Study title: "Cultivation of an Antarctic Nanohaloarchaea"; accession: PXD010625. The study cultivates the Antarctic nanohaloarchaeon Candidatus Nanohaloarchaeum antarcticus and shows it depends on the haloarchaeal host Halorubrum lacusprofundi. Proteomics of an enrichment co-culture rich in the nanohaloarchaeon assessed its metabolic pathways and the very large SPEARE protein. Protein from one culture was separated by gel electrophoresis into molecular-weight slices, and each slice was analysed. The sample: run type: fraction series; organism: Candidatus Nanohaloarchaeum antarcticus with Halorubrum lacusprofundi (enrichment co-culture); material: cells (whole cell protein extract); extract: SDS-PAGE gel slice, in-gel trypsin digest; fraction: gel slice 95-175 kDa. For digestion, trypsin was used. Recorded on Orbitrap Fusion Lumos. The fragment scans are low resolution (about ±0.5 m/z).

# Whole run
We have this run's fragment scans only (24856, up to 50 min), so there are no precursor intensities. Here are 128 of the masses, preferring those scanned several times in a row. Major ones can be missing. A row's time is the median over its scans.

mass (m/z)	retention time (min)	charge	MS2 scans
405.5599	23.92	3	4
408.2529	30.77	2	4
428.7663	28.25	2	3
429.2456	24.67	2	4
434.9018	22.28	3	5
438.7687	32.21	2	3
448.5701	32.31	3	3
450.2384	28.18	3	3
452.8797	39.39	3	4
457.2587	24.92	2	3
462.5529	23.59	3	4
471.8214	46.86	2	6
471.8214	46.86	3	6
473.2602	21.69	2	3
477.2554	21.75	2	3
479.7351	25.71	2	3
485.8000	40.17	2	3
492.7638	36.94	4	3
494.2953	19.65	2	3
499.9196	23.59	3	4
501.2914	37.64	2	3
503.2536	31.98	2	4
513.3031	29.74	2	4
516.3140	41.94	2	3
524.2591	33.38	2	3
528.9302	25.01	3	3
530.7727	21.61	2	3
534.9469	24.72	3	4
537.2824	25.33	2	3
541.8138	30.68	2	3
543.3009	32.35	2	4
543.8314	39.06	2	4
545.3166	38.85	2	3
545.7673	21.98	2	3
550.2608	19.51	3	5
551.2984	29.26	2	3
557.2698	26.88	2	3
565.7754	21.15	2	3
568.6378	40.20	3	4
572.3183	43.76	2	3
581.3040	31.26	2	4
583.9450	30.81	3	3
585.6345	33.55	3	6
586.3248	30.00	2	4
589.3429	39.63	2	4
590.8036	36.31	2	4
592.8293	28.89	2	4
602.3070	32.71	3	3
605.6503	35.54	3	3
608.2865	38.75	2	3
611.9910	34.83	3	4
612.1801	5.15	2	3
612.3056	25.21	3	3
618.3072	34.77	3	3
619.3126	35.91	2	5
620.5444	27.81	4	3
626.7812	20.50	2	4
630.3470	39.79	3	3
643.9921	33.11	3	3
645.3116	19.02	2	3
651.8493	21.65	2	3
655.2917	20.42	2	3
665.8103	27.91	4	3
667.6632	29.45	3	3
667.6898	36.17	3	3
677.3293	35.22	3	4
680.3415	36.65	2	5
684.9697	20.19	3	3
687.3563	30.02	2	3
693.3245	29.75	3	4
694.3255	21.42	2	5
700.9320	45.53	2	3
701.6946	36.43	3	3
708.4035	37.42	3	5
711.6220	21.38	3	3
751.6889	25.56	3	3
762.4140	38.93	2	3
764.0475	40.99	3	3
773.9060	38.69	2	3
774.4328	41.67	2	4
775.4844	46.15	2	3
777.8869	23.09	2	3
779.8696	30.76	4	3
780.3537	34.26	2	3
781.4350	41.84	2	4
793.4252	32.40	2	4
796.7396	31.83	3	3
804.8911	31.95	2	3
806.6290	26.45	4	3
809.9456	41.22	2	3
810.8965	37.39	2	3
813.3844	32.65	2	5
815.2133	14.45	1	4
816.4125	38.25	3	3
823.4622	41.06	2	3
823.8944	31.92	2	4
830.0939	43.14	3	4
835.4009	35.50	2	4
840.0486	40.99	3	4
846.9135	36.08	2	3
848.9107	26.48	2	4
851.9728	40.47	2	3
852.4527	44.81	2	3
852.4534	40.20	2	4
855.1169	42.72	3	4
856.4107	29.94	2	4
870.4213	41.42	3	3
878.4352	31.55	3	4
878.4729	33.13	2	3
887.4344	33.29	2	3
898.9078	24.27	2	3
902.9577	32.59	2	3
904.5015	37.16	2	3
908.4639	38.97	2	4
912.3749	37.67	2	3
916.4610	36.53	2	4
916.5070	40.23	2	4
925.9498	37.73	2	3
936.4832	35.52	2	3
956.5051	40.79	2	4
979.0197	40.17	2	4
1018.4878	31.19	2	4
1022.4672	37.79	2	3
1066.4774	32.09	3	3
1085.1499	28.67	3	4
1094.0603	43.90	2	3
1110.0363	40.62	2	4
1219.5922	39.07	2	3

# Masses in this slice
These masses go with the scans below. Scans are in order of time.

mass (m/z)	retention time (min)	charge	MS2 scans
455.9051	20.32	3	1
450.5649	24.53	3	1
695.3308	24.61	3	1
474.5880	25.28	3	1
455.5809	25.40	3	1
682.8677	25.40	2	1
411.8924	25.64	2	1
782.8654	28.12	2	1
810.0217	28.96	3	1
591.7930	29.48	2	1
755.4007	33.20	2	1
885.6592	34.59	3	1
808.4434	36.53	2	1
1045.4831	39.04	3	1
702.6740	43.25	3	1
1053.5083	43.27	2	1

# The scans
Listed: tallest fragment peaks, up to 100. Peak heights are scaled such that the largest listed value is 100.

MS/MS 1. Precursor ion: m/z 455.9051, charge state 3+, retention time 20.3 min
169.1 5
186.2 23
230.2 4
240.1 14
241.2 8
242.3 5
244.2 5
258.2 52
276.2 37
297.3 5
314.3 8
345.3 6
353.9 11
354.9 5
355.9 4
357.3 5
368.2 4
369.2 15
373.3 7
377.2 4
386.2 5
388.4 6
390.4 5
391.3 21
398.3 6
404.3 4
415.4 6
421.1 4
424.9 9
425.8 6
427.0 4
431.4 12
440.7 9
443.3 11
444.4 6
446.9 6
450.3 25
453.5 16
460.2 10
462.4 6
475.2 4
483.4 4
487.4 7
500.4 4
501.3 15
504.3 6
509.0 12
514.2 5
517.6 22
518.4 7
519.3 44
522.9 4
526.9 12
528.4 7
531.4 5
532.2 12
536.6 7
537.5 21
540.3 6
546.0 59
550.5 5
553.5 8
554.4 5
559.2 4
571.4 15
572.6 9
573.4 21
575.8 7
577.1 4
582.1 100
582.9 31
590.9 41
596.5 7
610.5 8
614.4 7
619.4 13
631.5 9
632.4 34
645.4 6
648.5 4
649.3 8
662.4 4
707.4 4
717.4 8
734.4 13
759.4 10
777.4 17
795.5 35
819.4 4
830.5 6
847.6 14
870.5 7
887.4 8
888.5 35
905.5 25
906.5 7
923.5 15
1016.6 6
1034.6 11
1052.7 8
Likeliest peptide: GKQEQYLKDEK, 0.99
Peak identities:
| m/z | ion |
|---|---|
| 169.1 | b2-NH3 |
| 186.2 | b2 |
| 258.2 | y2-H2O |
| 276.2 | y2 |
| 314.3 | b3 |
| 391.3 | y3 |
| 398.3 | y6(2+) |
| 443.3 | b4 |
| 450.3 | precursor-H2O(3+) |
| 462.4 | y7(2+) |
| 501.3 | y4-H2O |
| 519.3 | y4 |
| 526.9 | y8(2+) |
| 546.0 | b9(2+) |
| 571.4 | b5 |
| 590.9 | y9(2+) |
| 610.5 | b10(2+) |
| 632.4 | y5 |
| 734.4 | b6 |
| 777.4 | y6-H2O |
| 795.5 | y6 |
| 847.6 | b7 |
| 905.5 | y7-H2O |
| 923.5 | y7 |
| 1034.6 | y8-H2O |
| 1052.7 | y8 |

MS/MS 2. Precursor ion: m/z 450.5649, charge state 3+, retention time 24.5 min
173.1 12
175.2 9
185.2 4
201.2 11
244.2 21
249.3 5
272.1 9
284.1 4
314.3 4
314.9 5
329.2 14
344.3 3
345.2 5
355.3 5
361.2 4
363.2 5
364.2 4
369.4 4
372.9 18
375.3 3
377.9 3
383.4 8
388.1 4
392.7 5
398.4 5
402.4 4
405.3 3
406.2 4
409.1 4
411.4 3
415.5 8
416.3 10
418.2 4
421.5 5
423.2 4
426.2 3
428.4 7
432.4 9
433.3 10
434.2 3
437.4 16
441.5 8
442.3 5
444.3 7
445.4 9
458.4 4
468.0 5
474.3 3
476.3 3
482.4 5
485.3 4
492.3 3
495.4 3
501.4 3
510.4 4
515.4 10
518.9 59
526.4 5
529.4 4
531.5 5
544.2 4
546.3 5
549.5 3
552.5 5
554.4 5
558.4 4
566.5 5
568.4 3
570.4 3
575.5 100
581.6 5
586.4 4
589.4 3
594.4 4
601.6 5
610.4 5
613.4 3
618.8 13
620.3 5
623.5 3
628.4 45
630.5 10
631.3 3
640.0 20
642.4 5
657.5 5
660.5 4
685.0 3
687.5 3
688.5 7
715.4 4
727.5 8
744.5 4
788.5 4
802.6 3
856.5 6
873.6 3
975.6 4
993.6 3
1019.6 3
Likeliest peptide: AELYENGEIRR, 0.98
Peak identities:
| m/z | ion |
|---|---|
| 173.1 | a2 |
| 175.2 | y1 |
| 201.2 | b2 |
| 372.9 | y6(2+) |
| 437.4 | y7(2+) |
| 444.3 | y3 |
| 518.9 | y8(2+) |
| 575.5 | y9(2+) |
| 630.5 | y5 |
| 631.3 | y5 13C |
| 640.0 | y10(2+) |
| 744.5 | y6 |
| 873.6 | y7 |

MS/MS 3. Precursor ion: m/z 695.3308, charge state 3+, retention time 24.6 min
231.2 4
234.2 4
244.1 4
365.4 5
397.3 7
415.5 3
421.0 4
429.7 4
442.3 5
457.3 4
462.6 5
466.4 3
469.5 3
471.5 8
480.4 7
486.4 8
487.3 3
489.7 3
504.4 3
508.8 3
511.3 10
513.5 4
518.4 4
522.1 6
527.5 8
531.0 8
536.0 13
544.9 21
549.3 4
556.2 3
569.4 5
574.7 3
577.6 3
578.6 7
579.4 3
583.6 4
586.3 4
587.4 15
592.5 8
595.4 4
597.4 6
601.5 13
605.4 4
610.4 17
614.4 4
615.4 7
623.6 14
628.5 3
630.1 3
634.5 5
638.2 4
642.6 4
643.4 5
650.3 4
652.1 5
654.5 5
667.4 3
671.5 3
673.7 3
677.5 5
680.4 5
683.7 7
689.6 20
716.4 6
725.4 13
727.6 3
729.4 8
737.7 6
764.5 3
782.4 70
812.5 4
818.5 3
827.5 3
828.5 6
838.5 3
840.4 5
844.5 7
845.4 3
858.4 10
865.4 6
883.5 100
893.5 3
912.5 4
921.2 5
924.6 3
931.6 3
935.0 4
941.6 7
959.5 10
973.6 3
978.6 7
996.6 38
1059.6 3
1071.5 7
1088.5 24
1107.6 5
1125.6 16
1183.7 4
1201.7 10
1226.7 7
Likeliest peptide: DKKNQDETELTGDVNYSK, 0.98
Peak identities:
| m/z | ion |
|---|---|
| 234.2 | y2 |
| 244.1 | b2 |
| 397.3 | y3 |
| 471.5 | b8-H2O(2+) |
| 511.3 | y4 |
| 536.0 | b9-H2O(2+) |
| 544.9 | b9(2+) |
| 592.5 | b10-H2O(2+) |
| 597.4 | b5-NH3 |
| 601.5 | b10(2+) |
| 610.4 | y5 |
| 689.6 | precursor-H2O(3+) |
| 725.4 | y6 |
| 729.4 | b6 |
| 782.4 | y7 |
| 840.4 | b7-H2O |
| 844.5 | b15(2+) |
| 858.4 | b7 |
| 865.4 | y8-H2O |
| 883.5 | y8 |
| 959.5 | b8 |
| 996.6 | y9 |
| 1088.5 | b9 |
| 1125.6 | y10 |
| 1201.7 | b10 |
| 1226.7 | y11 |

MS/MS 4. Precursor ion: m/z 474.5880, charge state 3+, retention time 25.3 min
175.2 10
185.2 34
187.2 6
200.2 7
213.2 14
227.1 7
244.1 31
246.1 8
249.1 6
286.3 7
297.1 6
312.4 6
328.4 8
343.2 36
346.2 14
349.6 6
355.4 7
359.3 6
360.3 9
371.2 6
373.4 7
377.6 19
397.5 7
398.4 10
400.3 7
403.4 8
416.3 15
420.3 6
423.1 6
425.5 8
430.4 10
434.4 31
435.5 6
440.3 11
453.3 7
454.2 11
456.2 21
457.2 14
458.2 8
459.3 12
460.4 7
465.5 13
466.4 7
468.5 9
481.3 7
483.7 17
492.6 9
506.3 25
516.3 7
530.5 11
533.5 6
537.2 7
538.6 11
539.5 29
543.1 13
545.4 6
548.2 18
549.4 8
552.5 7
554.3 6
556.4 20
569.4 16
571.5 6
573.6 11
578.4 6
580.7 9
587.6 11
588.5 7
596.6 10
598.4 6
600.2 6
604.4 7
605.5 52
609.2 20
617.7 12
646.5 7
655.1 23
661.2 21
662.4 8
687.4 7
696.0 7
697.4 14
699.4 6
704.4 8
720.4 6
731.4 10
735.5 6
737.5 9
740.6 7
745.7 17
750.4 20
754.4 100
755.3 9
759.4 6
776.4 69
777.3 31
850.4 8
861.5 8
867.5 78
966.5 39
Likeliest peptide: LVDQVIGQEH[Carbamidomethyl]AR, 0.85
Peak identities:
| m/z | ion |
|---|---|
| 175.2 | y1 |
| 185.2 | a2 |
| 213.2 | b2 |
| 246.1 | y2 |
| 328.4 | b3 |
| 377.6 | y6(2+) |
| 434.4 | y7(2+) |
| 440.3 | y3 |
| 456.2 | b4 |
| 483.7 | y8(2+) |
| 548.2 | y9(2+) |
| 569.4 | y4 |
| 605.5 | y10(2+) |
| 655.1 | y11(2+) |
| 697.4 | y5 |
| 754.4 | y6 |
| 755.3 | y6 13C |
| 850.4 | y7-NH3 |
| 867.5 | y7 |
| 966.5 | y8 |

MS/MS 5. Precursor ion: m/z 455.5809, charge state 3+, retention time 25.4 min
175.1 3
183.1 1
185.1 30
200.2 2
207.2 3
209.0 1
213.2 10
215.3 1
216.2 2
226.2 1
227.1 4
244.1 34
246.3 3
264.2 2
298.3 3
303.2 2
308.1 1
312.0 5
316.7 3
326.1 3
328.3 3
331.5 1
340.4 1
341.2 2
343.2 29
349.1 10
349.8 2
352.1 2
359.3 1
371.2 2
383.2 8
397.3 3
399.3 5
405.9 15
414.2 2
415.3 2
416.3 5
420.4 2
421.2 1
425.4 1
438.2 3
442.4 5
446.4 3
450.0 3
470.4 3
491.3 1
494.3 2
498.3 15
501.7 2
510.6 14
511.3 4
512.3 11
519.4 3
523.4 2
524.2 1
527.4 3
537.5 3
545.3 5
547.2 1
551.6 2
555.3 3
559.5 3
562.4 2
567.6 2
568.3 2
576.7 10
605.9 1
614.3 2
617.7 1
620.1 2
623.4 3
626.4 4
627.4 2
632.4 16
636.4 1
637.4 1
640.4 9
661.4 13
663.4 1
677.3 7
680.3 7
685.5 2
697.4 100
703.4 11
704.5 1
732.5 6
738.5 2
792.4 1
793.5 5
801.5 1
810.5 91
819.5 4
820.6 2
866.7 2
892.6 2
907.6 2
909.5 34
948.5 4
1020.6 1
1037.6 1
Against scan 4, this peptide measures about 57.02 Da lighter. Recurring here: scan 4's b2, b3, y1 and y2. Moved by the same mass, divided by the ion's charge: scan 4's y3 to 383.2, y4 to 512.3, y5 to 640.4, y6 to 697.4, y6(2+) to 349.1.
Likeliest peptide: LVDQVIGQEHAR, 0.99
Peak identities:
| m/z | ion |
|---|---|
| 175.1 | y1 |
| 185.1 | a2 |
| 213.2 | b2 |
| 246.3 | y2 |
| 328.3 | b3 |
| 349.1 | y6(2+) |
| 383.2 | y3 |
| 405.9 | y7(2+) |
| 494.3 | y4-H2O |
| 510.6 | y9-H2O(2+) |
| 512.3 | y4 |
| 519.4 | y9(2+) |
| 527.4 | a5 |
| 555.3 | b5 |
| 576.7 | y10(2+) |
| 623.4 | y5-NH3 |
| 626.4 | y11(2+) |
| 640.4 | y5 |
| 680.3 | y6-NH3 |
| 697.4 | y6 |
| 793.5 | y7-NH3 |
| 810.5 | y7 |
| 909.5 | y8 |

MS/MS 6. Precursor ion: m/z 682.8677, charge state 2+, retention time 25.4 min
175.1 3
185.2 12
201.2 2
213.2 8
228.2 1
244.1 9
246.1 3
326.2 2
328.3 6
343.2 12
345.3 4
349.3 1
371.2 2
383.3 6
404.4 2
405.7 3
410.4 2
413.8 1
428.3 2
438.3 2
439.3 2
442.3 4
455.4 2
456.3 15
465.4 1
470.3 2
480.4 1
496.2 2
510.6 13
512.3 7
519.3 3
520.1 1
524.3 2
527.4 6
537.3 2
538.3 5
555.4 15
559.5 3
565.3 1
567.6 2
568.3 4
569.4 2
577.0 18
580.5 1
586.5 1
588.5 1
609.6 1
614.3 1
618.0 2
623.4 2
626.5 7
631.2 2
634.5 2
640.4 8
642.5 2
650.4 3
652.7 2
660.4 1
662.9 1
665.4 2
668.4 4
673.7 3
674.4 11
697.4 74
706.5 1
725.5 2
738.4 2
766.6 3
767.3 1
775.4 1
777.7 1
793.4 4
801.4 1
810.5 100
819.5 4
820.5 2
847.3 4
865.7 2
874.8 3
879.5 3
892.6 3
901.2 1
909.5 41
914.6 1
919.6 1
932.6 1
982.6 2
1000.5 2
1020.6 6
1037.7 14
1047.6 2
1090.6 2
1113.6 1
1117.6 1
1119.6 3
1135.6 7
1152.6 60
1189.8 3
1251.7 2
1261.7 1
The same neutral mass as scan 5, in a different charge state and at about the same time. The peaks in common include that scan's y5, y6, y7, y7(2+), y8, y9(2+), y10(2+) and y11(2+).
Likeliest peptide: LVDQVIGQEHAR, 0.99
Peak identities:
| m/z | ion |
|---|---|
| 175.1 | y1 |
| 185.2 | a2 |
| 213.2 | b2 |
| 246.1 | y2 |
| 328.3 | b3 |
| 383.3 | y3 |
| 405.7 | y7(2+) |
| 428.3 | a4 |
| 439.3 | b4-NH3 |
| 455.4 | y8(2+) |
| 456.3 | b4 |
| 510.6 | y9-H2O(2+) |
| 512.3 | y4 |
| 519.3 | y9(2+) |
| 527.4 | a5 |
| 537.3 | b5-H2O |
| 538.3 | b5-NH3 |
| 555.4 | b5 |
| 577.0 | y10(2+) |
| 623.4 | y5-NH3 |
| 626.5 | y11(2+) |
| 640.4 | y5 |
| 650.4 | b6-H2O |
| 668.4 | b6 |
| 697.4 | y6 |
| 793.4 | y7-NH3 |
| 810.5 | y7 |
| 892.6 | y8-NH3 |
| 909.5 | y8 |
| 1020.6 | y9-NH3 |
| 1037.7 | y9 |
| 1119.6 | b10 |
| 1135.6 | y10-NH3 |
| 1152.6 | y10 |
| 1251.7 | y11 |

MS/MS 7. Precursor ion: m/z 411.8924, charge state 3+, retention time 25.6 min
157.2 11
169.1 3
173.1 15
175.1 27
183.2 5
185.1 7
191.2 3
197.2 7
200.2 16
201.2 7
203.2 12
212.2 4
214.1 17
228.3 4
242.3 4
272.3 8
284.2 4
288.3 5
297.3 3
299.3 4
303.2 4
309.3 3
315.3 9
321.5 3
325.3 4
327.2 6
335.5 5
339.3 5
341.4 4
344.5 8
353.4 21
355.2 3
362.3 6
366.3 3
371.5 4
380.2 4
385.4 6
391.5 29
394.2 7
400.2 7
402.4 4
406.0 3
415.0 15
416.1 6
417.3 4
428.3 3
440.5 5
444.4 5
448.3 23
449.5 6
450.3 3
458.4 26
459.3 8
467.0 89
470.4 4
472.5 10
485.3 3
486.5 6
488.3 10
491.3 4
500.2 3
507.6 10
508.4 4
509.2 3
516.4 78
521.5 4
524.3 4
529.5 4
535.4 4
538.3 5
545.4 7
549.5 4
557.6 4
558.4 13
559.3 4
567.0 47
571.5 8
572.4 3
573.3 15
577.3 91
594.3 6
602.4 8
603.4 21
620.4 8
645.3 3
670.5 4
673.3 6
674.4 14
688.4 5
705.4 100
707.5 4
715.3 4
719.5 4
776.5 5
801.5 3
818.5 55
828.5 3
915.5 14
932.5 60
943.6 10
Likeliest peptide: TTVNLKEC[Carbamidomethyl]IR, 0.99
Peak identities:
| m/z | ion |
|---|---|
| 157.2 | y1-H2O |
| 175.1 | y1 |
| 185.1 | b2-H2O |
| 203.2 | b2 |
| 288.3 | y2 |
| 353.4 | y5(2+) |
| 448.3 | y3 |
| 449.5 | y3 13C |
| 467.0 | y7(2+) |
| 516.4 | y8(2+) |
| 567.0 | y9(2+) |
| 577.3 | y4 |
| 705.4 | y5 |
| 818.5 | y6 |
| 915.5 | y7-NH3 |
| 932.5 | y7 |

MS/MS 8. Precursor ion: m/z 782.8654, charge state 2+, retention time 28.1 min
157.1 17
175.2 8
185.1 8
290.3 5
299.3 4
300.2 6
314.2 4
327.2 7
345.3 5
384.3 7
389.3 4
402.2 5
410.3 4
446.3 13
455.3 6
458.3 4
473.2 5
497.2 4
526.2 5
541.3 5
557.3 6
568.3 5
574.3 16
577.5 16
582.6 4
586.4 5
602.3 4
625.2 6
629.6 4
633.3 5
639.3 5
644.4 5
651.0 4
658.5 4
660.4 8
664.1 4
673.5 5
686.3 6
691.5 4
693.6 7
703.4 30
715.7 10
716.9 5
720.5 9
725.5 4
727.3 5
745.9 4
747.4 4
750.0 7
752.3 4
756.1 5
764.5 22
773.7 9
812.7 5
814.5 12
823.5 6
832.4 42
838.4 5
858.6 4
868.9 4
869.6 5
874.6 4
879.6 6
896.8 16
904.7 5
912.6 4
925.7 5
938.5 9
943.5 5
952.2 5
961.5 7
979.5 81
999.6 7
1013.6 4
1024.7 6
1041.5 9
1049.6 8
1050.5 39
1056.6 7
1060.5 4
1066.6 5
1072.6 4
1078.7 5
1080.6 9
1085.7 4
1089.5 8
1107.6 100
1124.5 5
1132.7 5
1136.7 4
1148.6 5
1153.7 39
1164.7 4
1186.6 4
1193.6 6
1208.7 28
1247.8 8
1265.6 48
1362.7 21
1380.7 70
Likeliest peptide: AIDGTGAFEEQGVDR, 0.99
Peak identities:
| m/z | ion |
|---|---|
| 157.1 | a2 or y1-H2O |
| 175.2 | y1 |
| 185.1 | b2 |
| 290.3 | y2 |
| 300.2 | b3 |
| 389.3 | y3 |
| 446.3 | y4 |
| 458.3 | b5 |
| 557.3 | y5-NH3 |
| 568.3 | b7-H2O |
| 574.3 | y5 |
| 586.4 | b7 |
| 633.3 | y12(2+) |
| 703.4 | y6 |
| 773.7 | precursor-H2O(2+) |
| 832.4 | y7 |
| 961.5 | y8-H2O |
| 979.5 | y8 |
| 1050.5 | y9 |
| 1089.5 | y10-H2O |
| 1107.6 | y10 |
| 1148.6 | a12 |
| 1208.7 | y11 |
| 1265.6 | y12 |
| 1362.7 | y13-H2O or a14 |
| 1380.7 | y13 |

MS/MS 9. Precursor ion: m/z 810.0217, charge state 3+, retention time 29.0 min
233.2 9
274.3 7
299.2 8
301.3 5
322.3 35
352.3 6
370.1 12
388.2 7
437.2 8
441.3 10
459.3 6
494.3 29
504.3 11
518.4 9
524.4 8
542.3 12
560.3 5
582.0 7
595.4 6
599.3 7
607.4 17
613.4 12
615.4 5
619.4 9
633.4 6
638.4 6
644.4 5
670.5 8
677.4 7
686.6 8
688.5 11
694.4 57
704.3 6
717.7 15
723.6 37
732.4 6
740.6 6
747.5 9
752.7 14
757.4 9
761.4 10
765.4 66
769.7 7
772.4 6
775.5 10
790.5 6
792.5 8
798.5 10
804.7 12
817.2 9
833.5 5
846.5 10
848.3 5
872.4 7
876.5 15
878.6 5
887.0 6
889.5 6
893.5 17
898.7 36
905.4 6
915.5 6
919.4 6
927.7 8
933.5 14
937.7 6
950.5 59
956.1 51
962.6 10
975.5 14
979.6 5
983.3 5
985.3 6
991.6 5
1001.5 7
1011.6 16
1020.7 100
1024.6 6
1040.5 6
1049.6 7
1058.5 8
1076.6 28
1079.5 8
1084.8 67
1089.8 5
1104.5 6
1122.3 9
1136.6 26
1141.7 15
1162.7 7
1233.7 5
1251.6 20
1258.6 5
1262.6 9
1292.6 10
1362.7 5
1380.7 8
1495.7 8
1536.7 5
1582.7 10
Likeliest peptide: SASAAATAGSASDEDGEGQASLGDFR, 0.99
Peak identities:
| m/z | ion |
|---|---|
| 299.2 | b4-H2O |
| 322.3 | y2 |
| 388.2 | b5 |
| 437.2 | y3 |
| 441.3 | b6-H2O |
| 459.3 | b6 |
| 494.3 | y4 |
| 542.3 | b7-H2O |
| 560.3 | b7 |
| 607.4 | y5 |
| 613.4 | b8-H2O |
| 677.4 | y6-NH3 |
| 688.5 | b9 |
| 694.4 | y6 |
| 757.4 | b10-H2O |
| 765.4 | y7 |
| 775.5 | b10 |
| 846.5 | b11 |
| 876.5 | y8-NH3 |
| 893.5 | y8 |
| 915.5 | b12-H2O |
| 933.5 | b12 |
| 950.5 | y9 |
| 1020.7 | y21(2+) |
| 1079.5 | y10 |
| 1136.6 | y11 |
| 1233.7 | y12-H2O |
| 1251.6 | y12 |
| 1292.6 | b15 |
| 1380.7 | y13 |
| 1495.7 | y14 |
| 1582.7 | y15 |

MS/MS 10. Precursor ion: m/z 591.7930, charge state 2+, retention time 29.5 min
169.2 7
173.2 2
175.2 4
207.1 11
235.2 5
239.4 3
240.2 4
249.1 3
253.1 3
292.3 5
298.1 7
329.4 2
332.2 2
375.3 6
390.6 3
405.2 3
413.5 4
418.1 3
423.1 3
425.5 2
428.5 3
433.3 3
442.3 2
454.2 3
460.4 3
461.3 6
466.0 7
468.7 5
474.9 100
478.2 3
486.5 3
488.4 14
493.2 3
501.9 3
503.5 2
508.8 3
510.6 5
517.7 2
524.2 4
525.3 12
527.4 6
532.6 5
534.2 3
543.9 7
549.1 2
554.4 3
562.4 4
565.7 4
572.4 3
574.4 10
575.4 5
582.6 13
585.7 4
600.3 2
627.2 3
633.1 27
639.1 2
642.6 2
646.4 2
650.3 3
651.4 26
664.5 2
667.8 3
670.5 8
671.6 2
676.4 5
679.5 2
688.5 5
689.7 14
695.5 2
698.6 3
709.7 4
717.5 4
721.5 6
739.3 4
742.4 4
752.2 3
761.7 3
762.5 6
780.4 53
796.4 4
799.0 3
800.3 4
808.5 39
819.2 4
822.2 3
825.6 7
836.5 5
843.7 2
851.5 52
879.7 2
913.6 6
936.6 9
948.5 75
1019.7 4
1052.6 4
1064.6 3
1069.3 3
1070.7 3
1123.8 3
Likeliest peptide: none found

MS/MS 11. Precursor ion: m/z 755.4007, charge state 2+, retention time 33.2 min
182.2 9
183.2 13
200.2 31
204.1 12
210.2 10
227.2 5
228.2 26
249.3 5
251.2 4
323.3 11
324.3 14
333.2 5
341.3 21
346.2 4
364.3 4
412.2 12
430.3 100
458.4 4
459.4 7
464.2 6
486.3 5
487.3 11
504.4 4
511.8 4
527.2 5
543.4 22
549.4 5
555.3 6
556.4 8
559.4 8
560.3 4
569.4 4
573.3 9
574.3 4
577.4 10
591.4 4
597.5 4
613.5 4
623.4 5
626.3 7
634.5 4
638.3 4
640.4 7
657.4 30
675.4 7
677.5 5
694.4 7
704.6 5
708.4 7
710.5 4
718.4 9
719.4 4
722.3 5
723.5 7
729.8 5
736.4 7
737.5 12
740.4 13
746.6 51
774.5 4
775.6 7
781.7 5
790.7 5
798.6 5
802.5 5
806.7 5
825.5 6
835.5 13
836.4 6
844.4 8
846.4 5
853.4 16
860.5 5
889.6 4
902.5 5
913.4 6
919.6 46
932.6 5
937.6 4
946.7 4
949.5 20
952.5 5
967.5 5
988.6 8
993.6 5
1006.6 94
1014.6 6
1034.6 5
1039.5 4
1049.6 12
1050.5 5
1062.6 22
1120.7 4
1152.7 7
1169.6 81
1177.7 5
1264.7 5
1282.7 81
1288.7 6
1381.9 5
Likeliest peptide: QVLYSYVNLPEGK, 0.99
Peak identities:
| m/z | ion |
|---|---|
| 200.2 | a2 |
| 204.1 | y2 |
| 210.2 | b2-H2O |
| 228.2 | b2 |
| 323.3 | b3-H2O |
| 324.3 | b3-NH3 |
| 333.2 | y3 |
| 341.3 | b3 |
| 412.2 | y4-H2O |
| 430.3 | y4 |
| 486.3 | b4-H2O |
| 487.3 | b4-NH3 |
| 504.4 | b4 |
| 543.4 | y5 |
| 573.3 | b5-H2O |
| 591.4 | b5 |
| 640.4 | y6-NH3 |
| 657.4 | y6 |
| 736.4 | b6-H2O |
| 746.6 | precursor-H2O(2+) |
| 825.5 | a7 |
| 835.5 | b7-H2O |
| 853.4 | b7 |
| 902.5 | y8-NH3 |
| 919.6 | y8 |
| 949.5 | b8-H2O |
| 967.5 | b8 |
| 988.6 | y9-H2O |
| 1006.6 | y9 |
| 1062.6 | b9-H2O |
| 1152.7 | y10-NH3 |
| 1169.6 | y10 |
| 1177.7 | b10 |
| 1264.7 | y11-H2O |
| 1282.7 | y11 |
| 1288.7 | b11-H2O |
| 1381.9 | y12 |

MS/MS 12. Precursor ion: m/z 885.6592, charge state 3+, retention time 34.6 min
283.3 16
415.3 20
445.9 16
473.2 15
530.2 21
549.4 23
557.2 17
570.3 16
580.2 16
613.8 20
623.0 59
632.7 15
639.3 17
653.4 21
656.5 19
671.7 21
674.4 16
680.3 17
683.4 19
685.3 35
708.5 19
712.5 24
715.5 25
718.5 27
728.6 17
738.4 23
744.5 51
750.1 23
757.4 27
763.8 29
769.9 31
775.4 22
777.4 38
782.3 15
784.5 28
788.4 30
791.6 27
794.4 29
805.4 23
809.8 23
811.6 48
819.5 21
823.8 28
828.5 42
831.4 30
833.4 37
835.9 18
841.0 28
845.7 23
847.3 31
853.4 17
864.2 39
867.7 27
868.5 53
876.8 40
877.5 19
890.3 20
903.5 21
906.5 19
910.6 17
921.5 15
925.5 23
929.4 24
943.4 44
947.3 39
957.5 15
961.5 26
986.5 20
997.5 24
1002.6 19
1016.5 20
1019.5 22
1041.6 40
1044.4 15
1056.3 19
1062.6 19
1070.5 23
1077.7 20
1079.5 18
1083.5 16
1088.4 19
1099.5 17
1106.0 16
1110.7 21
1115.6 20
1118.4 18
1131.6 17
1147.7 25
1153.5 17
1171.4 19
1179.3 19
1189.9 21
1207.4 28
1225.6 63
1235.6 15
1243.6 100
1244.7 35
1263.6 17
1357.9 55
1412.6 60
Likeliest peptide: GGGSDDGGDEGGPGGAPGGMGGMGGMGGMGGAM, 0.55
Peak identities:
| m/z | ion |
|---|---|
| 580.2 | y7 |
| 847.3 | b10 |
| 943.4 | b12-H2O |
| 961.5 | b12 |
| 1070.5 | y13 |
| 1115.6 | b14 |
| 1243.6 | b16 |
| 1244.7 | b16 13C |
| 1412.6 | y17 |

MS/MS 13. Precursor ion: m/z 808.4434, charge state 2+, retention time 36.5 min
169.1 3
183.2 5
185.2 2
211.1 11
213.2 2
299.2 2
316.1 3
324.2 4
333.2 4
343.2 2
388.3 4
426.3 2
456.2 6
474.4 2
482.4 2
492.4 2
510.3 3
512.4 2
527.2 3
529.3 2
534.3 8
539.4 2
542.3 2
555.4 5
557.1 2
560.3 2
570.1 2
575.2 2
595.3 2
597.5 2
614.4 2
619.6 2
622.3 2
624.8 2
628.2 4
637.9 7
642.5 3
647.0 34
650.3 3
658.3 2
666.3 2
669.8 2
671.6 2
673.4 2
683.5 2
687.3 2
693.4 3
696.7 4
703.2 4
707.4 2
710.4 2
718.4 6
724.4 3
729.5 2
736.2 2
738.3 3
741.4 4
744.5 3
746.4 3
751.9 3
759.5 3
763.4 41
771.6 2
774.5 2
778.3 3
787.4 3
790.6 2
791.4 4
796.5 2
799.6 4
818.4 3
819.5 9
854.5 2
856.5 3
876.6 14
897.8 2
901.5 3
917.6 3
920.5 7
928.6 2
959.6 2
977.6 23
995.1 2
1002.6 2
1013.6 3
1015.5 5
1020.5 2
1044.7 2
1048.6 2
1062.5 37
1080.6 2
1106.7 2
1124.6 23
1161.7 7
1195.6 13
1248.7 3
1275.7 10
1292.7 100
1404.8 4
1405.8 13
Likeliest peptide: LPIPAFGTTALGTGGSR, 0.99
Peak identities:
| m/z | ion |
|---|---|
| 183.2 | a2 |
| 211.1 | b2 |
| 324.2 | b3 |
| 474.4 | b5-H2O |
| 492.4 | b5 |
| 534.3 | y6 |
| 647.0 | y14(2+) |
| 718.4 | y8 |
| 819.5 | y9 |
| 920.5 | y10 |
| 977.6 | y11 |
| 1124.6 | y12 |
| 1195.6 | y13 |
| 1275.7 | y14-NH3 |
| 1292.7 | y14 |
| 1405.8 | y15 |

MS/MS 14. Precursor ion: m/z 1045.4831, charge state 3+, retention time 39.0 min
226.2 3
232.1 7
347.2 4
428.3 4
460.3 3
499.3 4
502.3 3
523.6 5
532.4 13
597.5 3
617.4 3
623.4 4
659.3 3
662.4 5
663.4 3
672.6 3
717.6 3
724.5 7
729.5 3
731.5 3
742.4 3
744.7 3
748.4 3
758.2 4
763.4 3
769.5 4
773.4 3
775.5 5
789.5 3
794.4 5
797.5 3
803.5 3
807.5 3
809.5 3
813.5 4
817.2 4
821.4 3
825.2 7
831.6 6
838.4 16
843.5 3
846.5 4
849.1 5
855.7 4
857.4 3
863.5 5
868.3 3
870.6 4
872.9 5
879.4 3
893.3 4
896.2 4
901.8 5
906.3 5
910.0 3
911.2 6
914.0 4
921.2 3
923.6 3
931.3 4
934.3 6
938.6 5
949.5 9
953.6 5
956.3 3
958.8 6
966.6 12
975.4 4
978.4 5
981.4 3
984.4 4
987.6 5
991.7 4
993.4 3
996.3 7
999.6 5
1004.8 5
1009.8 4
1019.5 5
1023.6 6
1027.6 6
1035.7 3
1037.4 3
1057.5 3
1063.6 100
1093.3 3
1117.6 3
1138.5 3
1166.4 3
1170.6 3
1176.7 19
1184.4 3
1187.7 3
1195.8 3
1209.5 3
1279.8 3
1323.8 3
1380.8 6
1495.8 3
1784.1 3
Likeliest peptide: GADALAYLYNTQQDDDGFLPQNTYIDGR, 0.99
Peak identities:
| m/z | ion |
|---|---|
| 226.2 | b3-H2O |
| 232.1 | y2 |
| 347.2 | y3 |
| 428.3 | b5 |
| 460.3 | y4 |
| 499.3 | b6 |
| 532.4 | y9(2+) |
| 623.4 | y5 |
| 662.4 | b7 |
| 663.4 | b7 13C |
| 724.5 | y6 |
| 775.5 | b8 |
| 821.4 | y7-NH3 |
| 838.4 | y7 |
| 863.5 | y15(2+) |
| 938.6 | b9 |
| 949.5 | y8-NH3 |
| 966.6 | y8 |
| 991.7 | y17(2+) |
| 1063.6 | y9 |
| 1176.7 | y10 |
| 1323.8 | y11 |
| 1380.8 | y12 |
| 1495.8 | y13 |

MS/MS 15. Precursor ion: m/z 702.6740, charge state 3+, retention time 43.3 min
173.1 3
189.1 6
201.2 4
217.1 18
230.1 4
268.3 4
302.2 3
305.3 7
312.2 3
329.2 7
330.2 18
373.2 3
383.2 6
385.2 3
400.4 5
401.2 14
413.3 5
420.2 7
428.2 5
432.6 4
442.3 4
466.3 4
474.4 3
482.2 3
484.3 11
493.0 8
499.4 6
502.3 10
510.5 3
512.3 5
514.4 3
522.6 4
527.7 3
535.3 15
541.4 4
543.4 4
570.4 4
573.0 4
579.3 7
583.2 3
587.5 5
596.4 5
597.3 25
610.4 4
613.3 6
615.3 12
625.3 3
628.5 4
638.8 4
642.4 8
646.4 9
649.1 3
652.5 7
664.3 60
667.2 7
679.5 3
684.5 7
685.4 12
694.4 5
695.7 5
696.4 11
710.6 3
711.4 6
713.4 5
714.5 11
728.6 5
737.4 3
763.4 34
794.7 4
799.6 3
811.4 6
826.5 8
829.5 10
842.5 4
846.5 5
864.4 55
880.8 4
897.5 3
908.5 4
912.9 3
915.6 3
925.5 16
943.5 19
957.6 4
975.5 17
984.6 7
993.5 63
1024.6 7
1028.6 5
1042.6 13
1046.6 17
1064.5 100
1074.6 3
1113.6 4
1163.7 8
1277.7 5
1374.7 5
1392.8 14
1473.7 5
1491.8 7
Likeliest peptide: SELATIVDNVAETVEDDTGK, 0.99
Peak identities:
| m/z | ion |
|---|---|
| 189.1 | a2 |
| 217.1 | b2 |
| 302.2 | a3 |
| 305.3 | y3 |
| 312.2 | b3-H2O |
| 330.2 | b3 |
| 383.2 | b4-H2O |
| 401.2 | b4 |
| 420.2 | y4 |
| 484.3 | b5-H2O |
| 502.3 | b5 |
| 535.3 | y5 |
| 597.3 | b6-H2O |
| 615.3 | b6 |
| 646.4 | y6-H2O |
| 664.3 | y6 |
| 696.4 | b7-H2O |
| 714.5 | b7 |
| 763.4 | y7 |
| 811.4 | b8-H2O |
| 829.5 | b8 |
| 846.5 | y8-H2O |
| 864.4 | y8 |
| 925.5 | b9-H2O |
| 943.5 | b9 |
| 975.5 | y9-H2O |
| 993.5 | y9 |
| 1042.6 | b10 |
| 1046.6 | y10-H2O |
| 1064.5 | y10 |
| 1113.6 | b11 |
| 1163.7 | y11 |
| 1277.7 | y12 |
| 1374.7 | y13-H2O |
| 1392.8 | y13 |
| 1473.7 | y14-H2O |
| 1491.8 | y14 |

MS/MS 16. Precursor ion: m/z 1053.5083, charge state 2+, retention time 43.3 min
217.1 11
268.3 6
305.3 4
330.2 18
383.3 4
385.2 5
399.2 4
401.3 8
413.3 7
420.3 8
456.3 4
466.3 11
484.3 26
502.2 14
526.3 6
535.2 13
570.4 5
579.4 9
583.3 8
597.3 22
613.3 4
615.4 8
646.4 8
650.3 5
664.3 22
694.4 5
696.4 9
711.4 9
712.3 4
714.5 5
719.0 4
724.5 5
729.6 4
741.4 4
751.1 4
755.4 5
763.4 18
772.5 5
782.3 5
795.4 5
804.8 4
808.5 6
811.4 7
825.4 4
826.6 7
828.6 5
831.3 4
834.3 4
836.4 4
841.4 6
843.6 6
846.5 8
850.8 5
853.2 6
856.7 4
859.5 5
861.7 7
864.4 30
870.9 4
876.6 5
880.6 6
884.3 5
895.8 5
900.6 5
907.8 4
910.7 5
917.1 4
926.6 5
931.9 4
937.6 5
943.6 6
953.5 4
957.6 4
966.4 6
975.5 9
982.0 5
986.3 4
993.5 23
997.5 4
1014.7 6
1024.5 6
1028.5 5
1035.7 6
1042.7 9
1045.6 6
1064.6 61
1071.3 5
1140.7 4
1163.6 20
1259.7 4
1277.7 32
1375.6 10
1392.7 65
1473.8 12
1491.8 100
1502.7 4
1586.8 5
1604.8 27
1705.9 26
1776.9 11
Same neutral mass as scan 15, at another charge and at about the same time. The peaks in common include scan 15's y7, y8, y9, y10, y11, y12, y13 and y14.
Likeliest peptide: SELATIVDNVAETVEDDTGK, 0.99
Peak identities:
| m/z | ion |
|---|---|
| 217.1 | b2 |
| 305.3 | y3 |
| 330.2 | b3 |
| 383.3 | b4-H2O |
| 401.3 | b4 |
| 420.3 | y4 |
| 484.3 | b5-H2O |
| 502.2 | b5 |
| 535.2 | y5 |
| 597.3 | b6-H2O |
| 615.4 | b6 |
| 646.4 | y6-H2O |
| 664.3 | y6 |
| 696.4 | b7-H2O |
| 714.5 | b7 |
| 763.4 | y7 |
| 811.4 | b8-H2O |
| 846.5 | y8-H2O |
| 864.4 | y8 |
| 926.6 | b9-NH3 |
| 943.6 | b9 |
| 975.5 | y9-H2O |
| 993.5 | y9 |
| 1024.5 | b10-H2O |
| 1042.7 | b10 |
| 1064.6 | y10 |
| 1163.6 | y11 |
| 1259.7 | y12-H2O |
| 1277.7 | y12 |
| 1375.6 | y13-NH3 |
| 1392.7 | y13 |
| 1473.8 | y14-H2O |
| 1491.8 | y14 |
| 1586.8 | y15-H2O |
| 1604.8 | y15 |
| 1705.9 | y16 |
| 1776.9 | y17 |

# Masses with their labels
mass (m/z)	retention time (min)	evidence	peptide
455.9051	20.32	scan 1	GKQEQYLKDEK
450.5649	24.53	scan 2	AELYENGEIRR
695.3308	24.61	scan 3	DKKNQDETELTGDVNYSK
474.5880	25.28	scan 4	LVDQVIGQEH[Carbamidomethyl]AR
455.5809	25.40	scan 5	LVDQVIGQEHAR
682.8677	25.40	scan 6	LVDQVIGQEHAR
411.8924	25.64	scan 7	TTVNLKEC[Carbamidomethyl]IR
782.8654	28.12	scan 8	AIDGTGAFEEQGVDR
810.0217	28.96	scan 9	SASAAATAGSASDEDGEGQASLGDFR
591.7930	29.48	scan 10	not assigned
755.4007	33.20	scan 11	QVLYSYVNLPEGK
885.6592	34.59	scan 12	GGGSDDGGDEGGPGGAPGGMGGMGGMGGMGGAM (uncertain)
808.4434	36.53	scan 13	LPIPAFGTTALGTGGSR
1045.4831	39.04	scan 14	GADALAYLYNTQQDDDGFLPQNTYIDGR
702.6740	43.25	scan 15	SELATIVDNVAETVEDDTGK
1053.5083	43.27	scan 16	SELATIVDNVAETVEDDTGK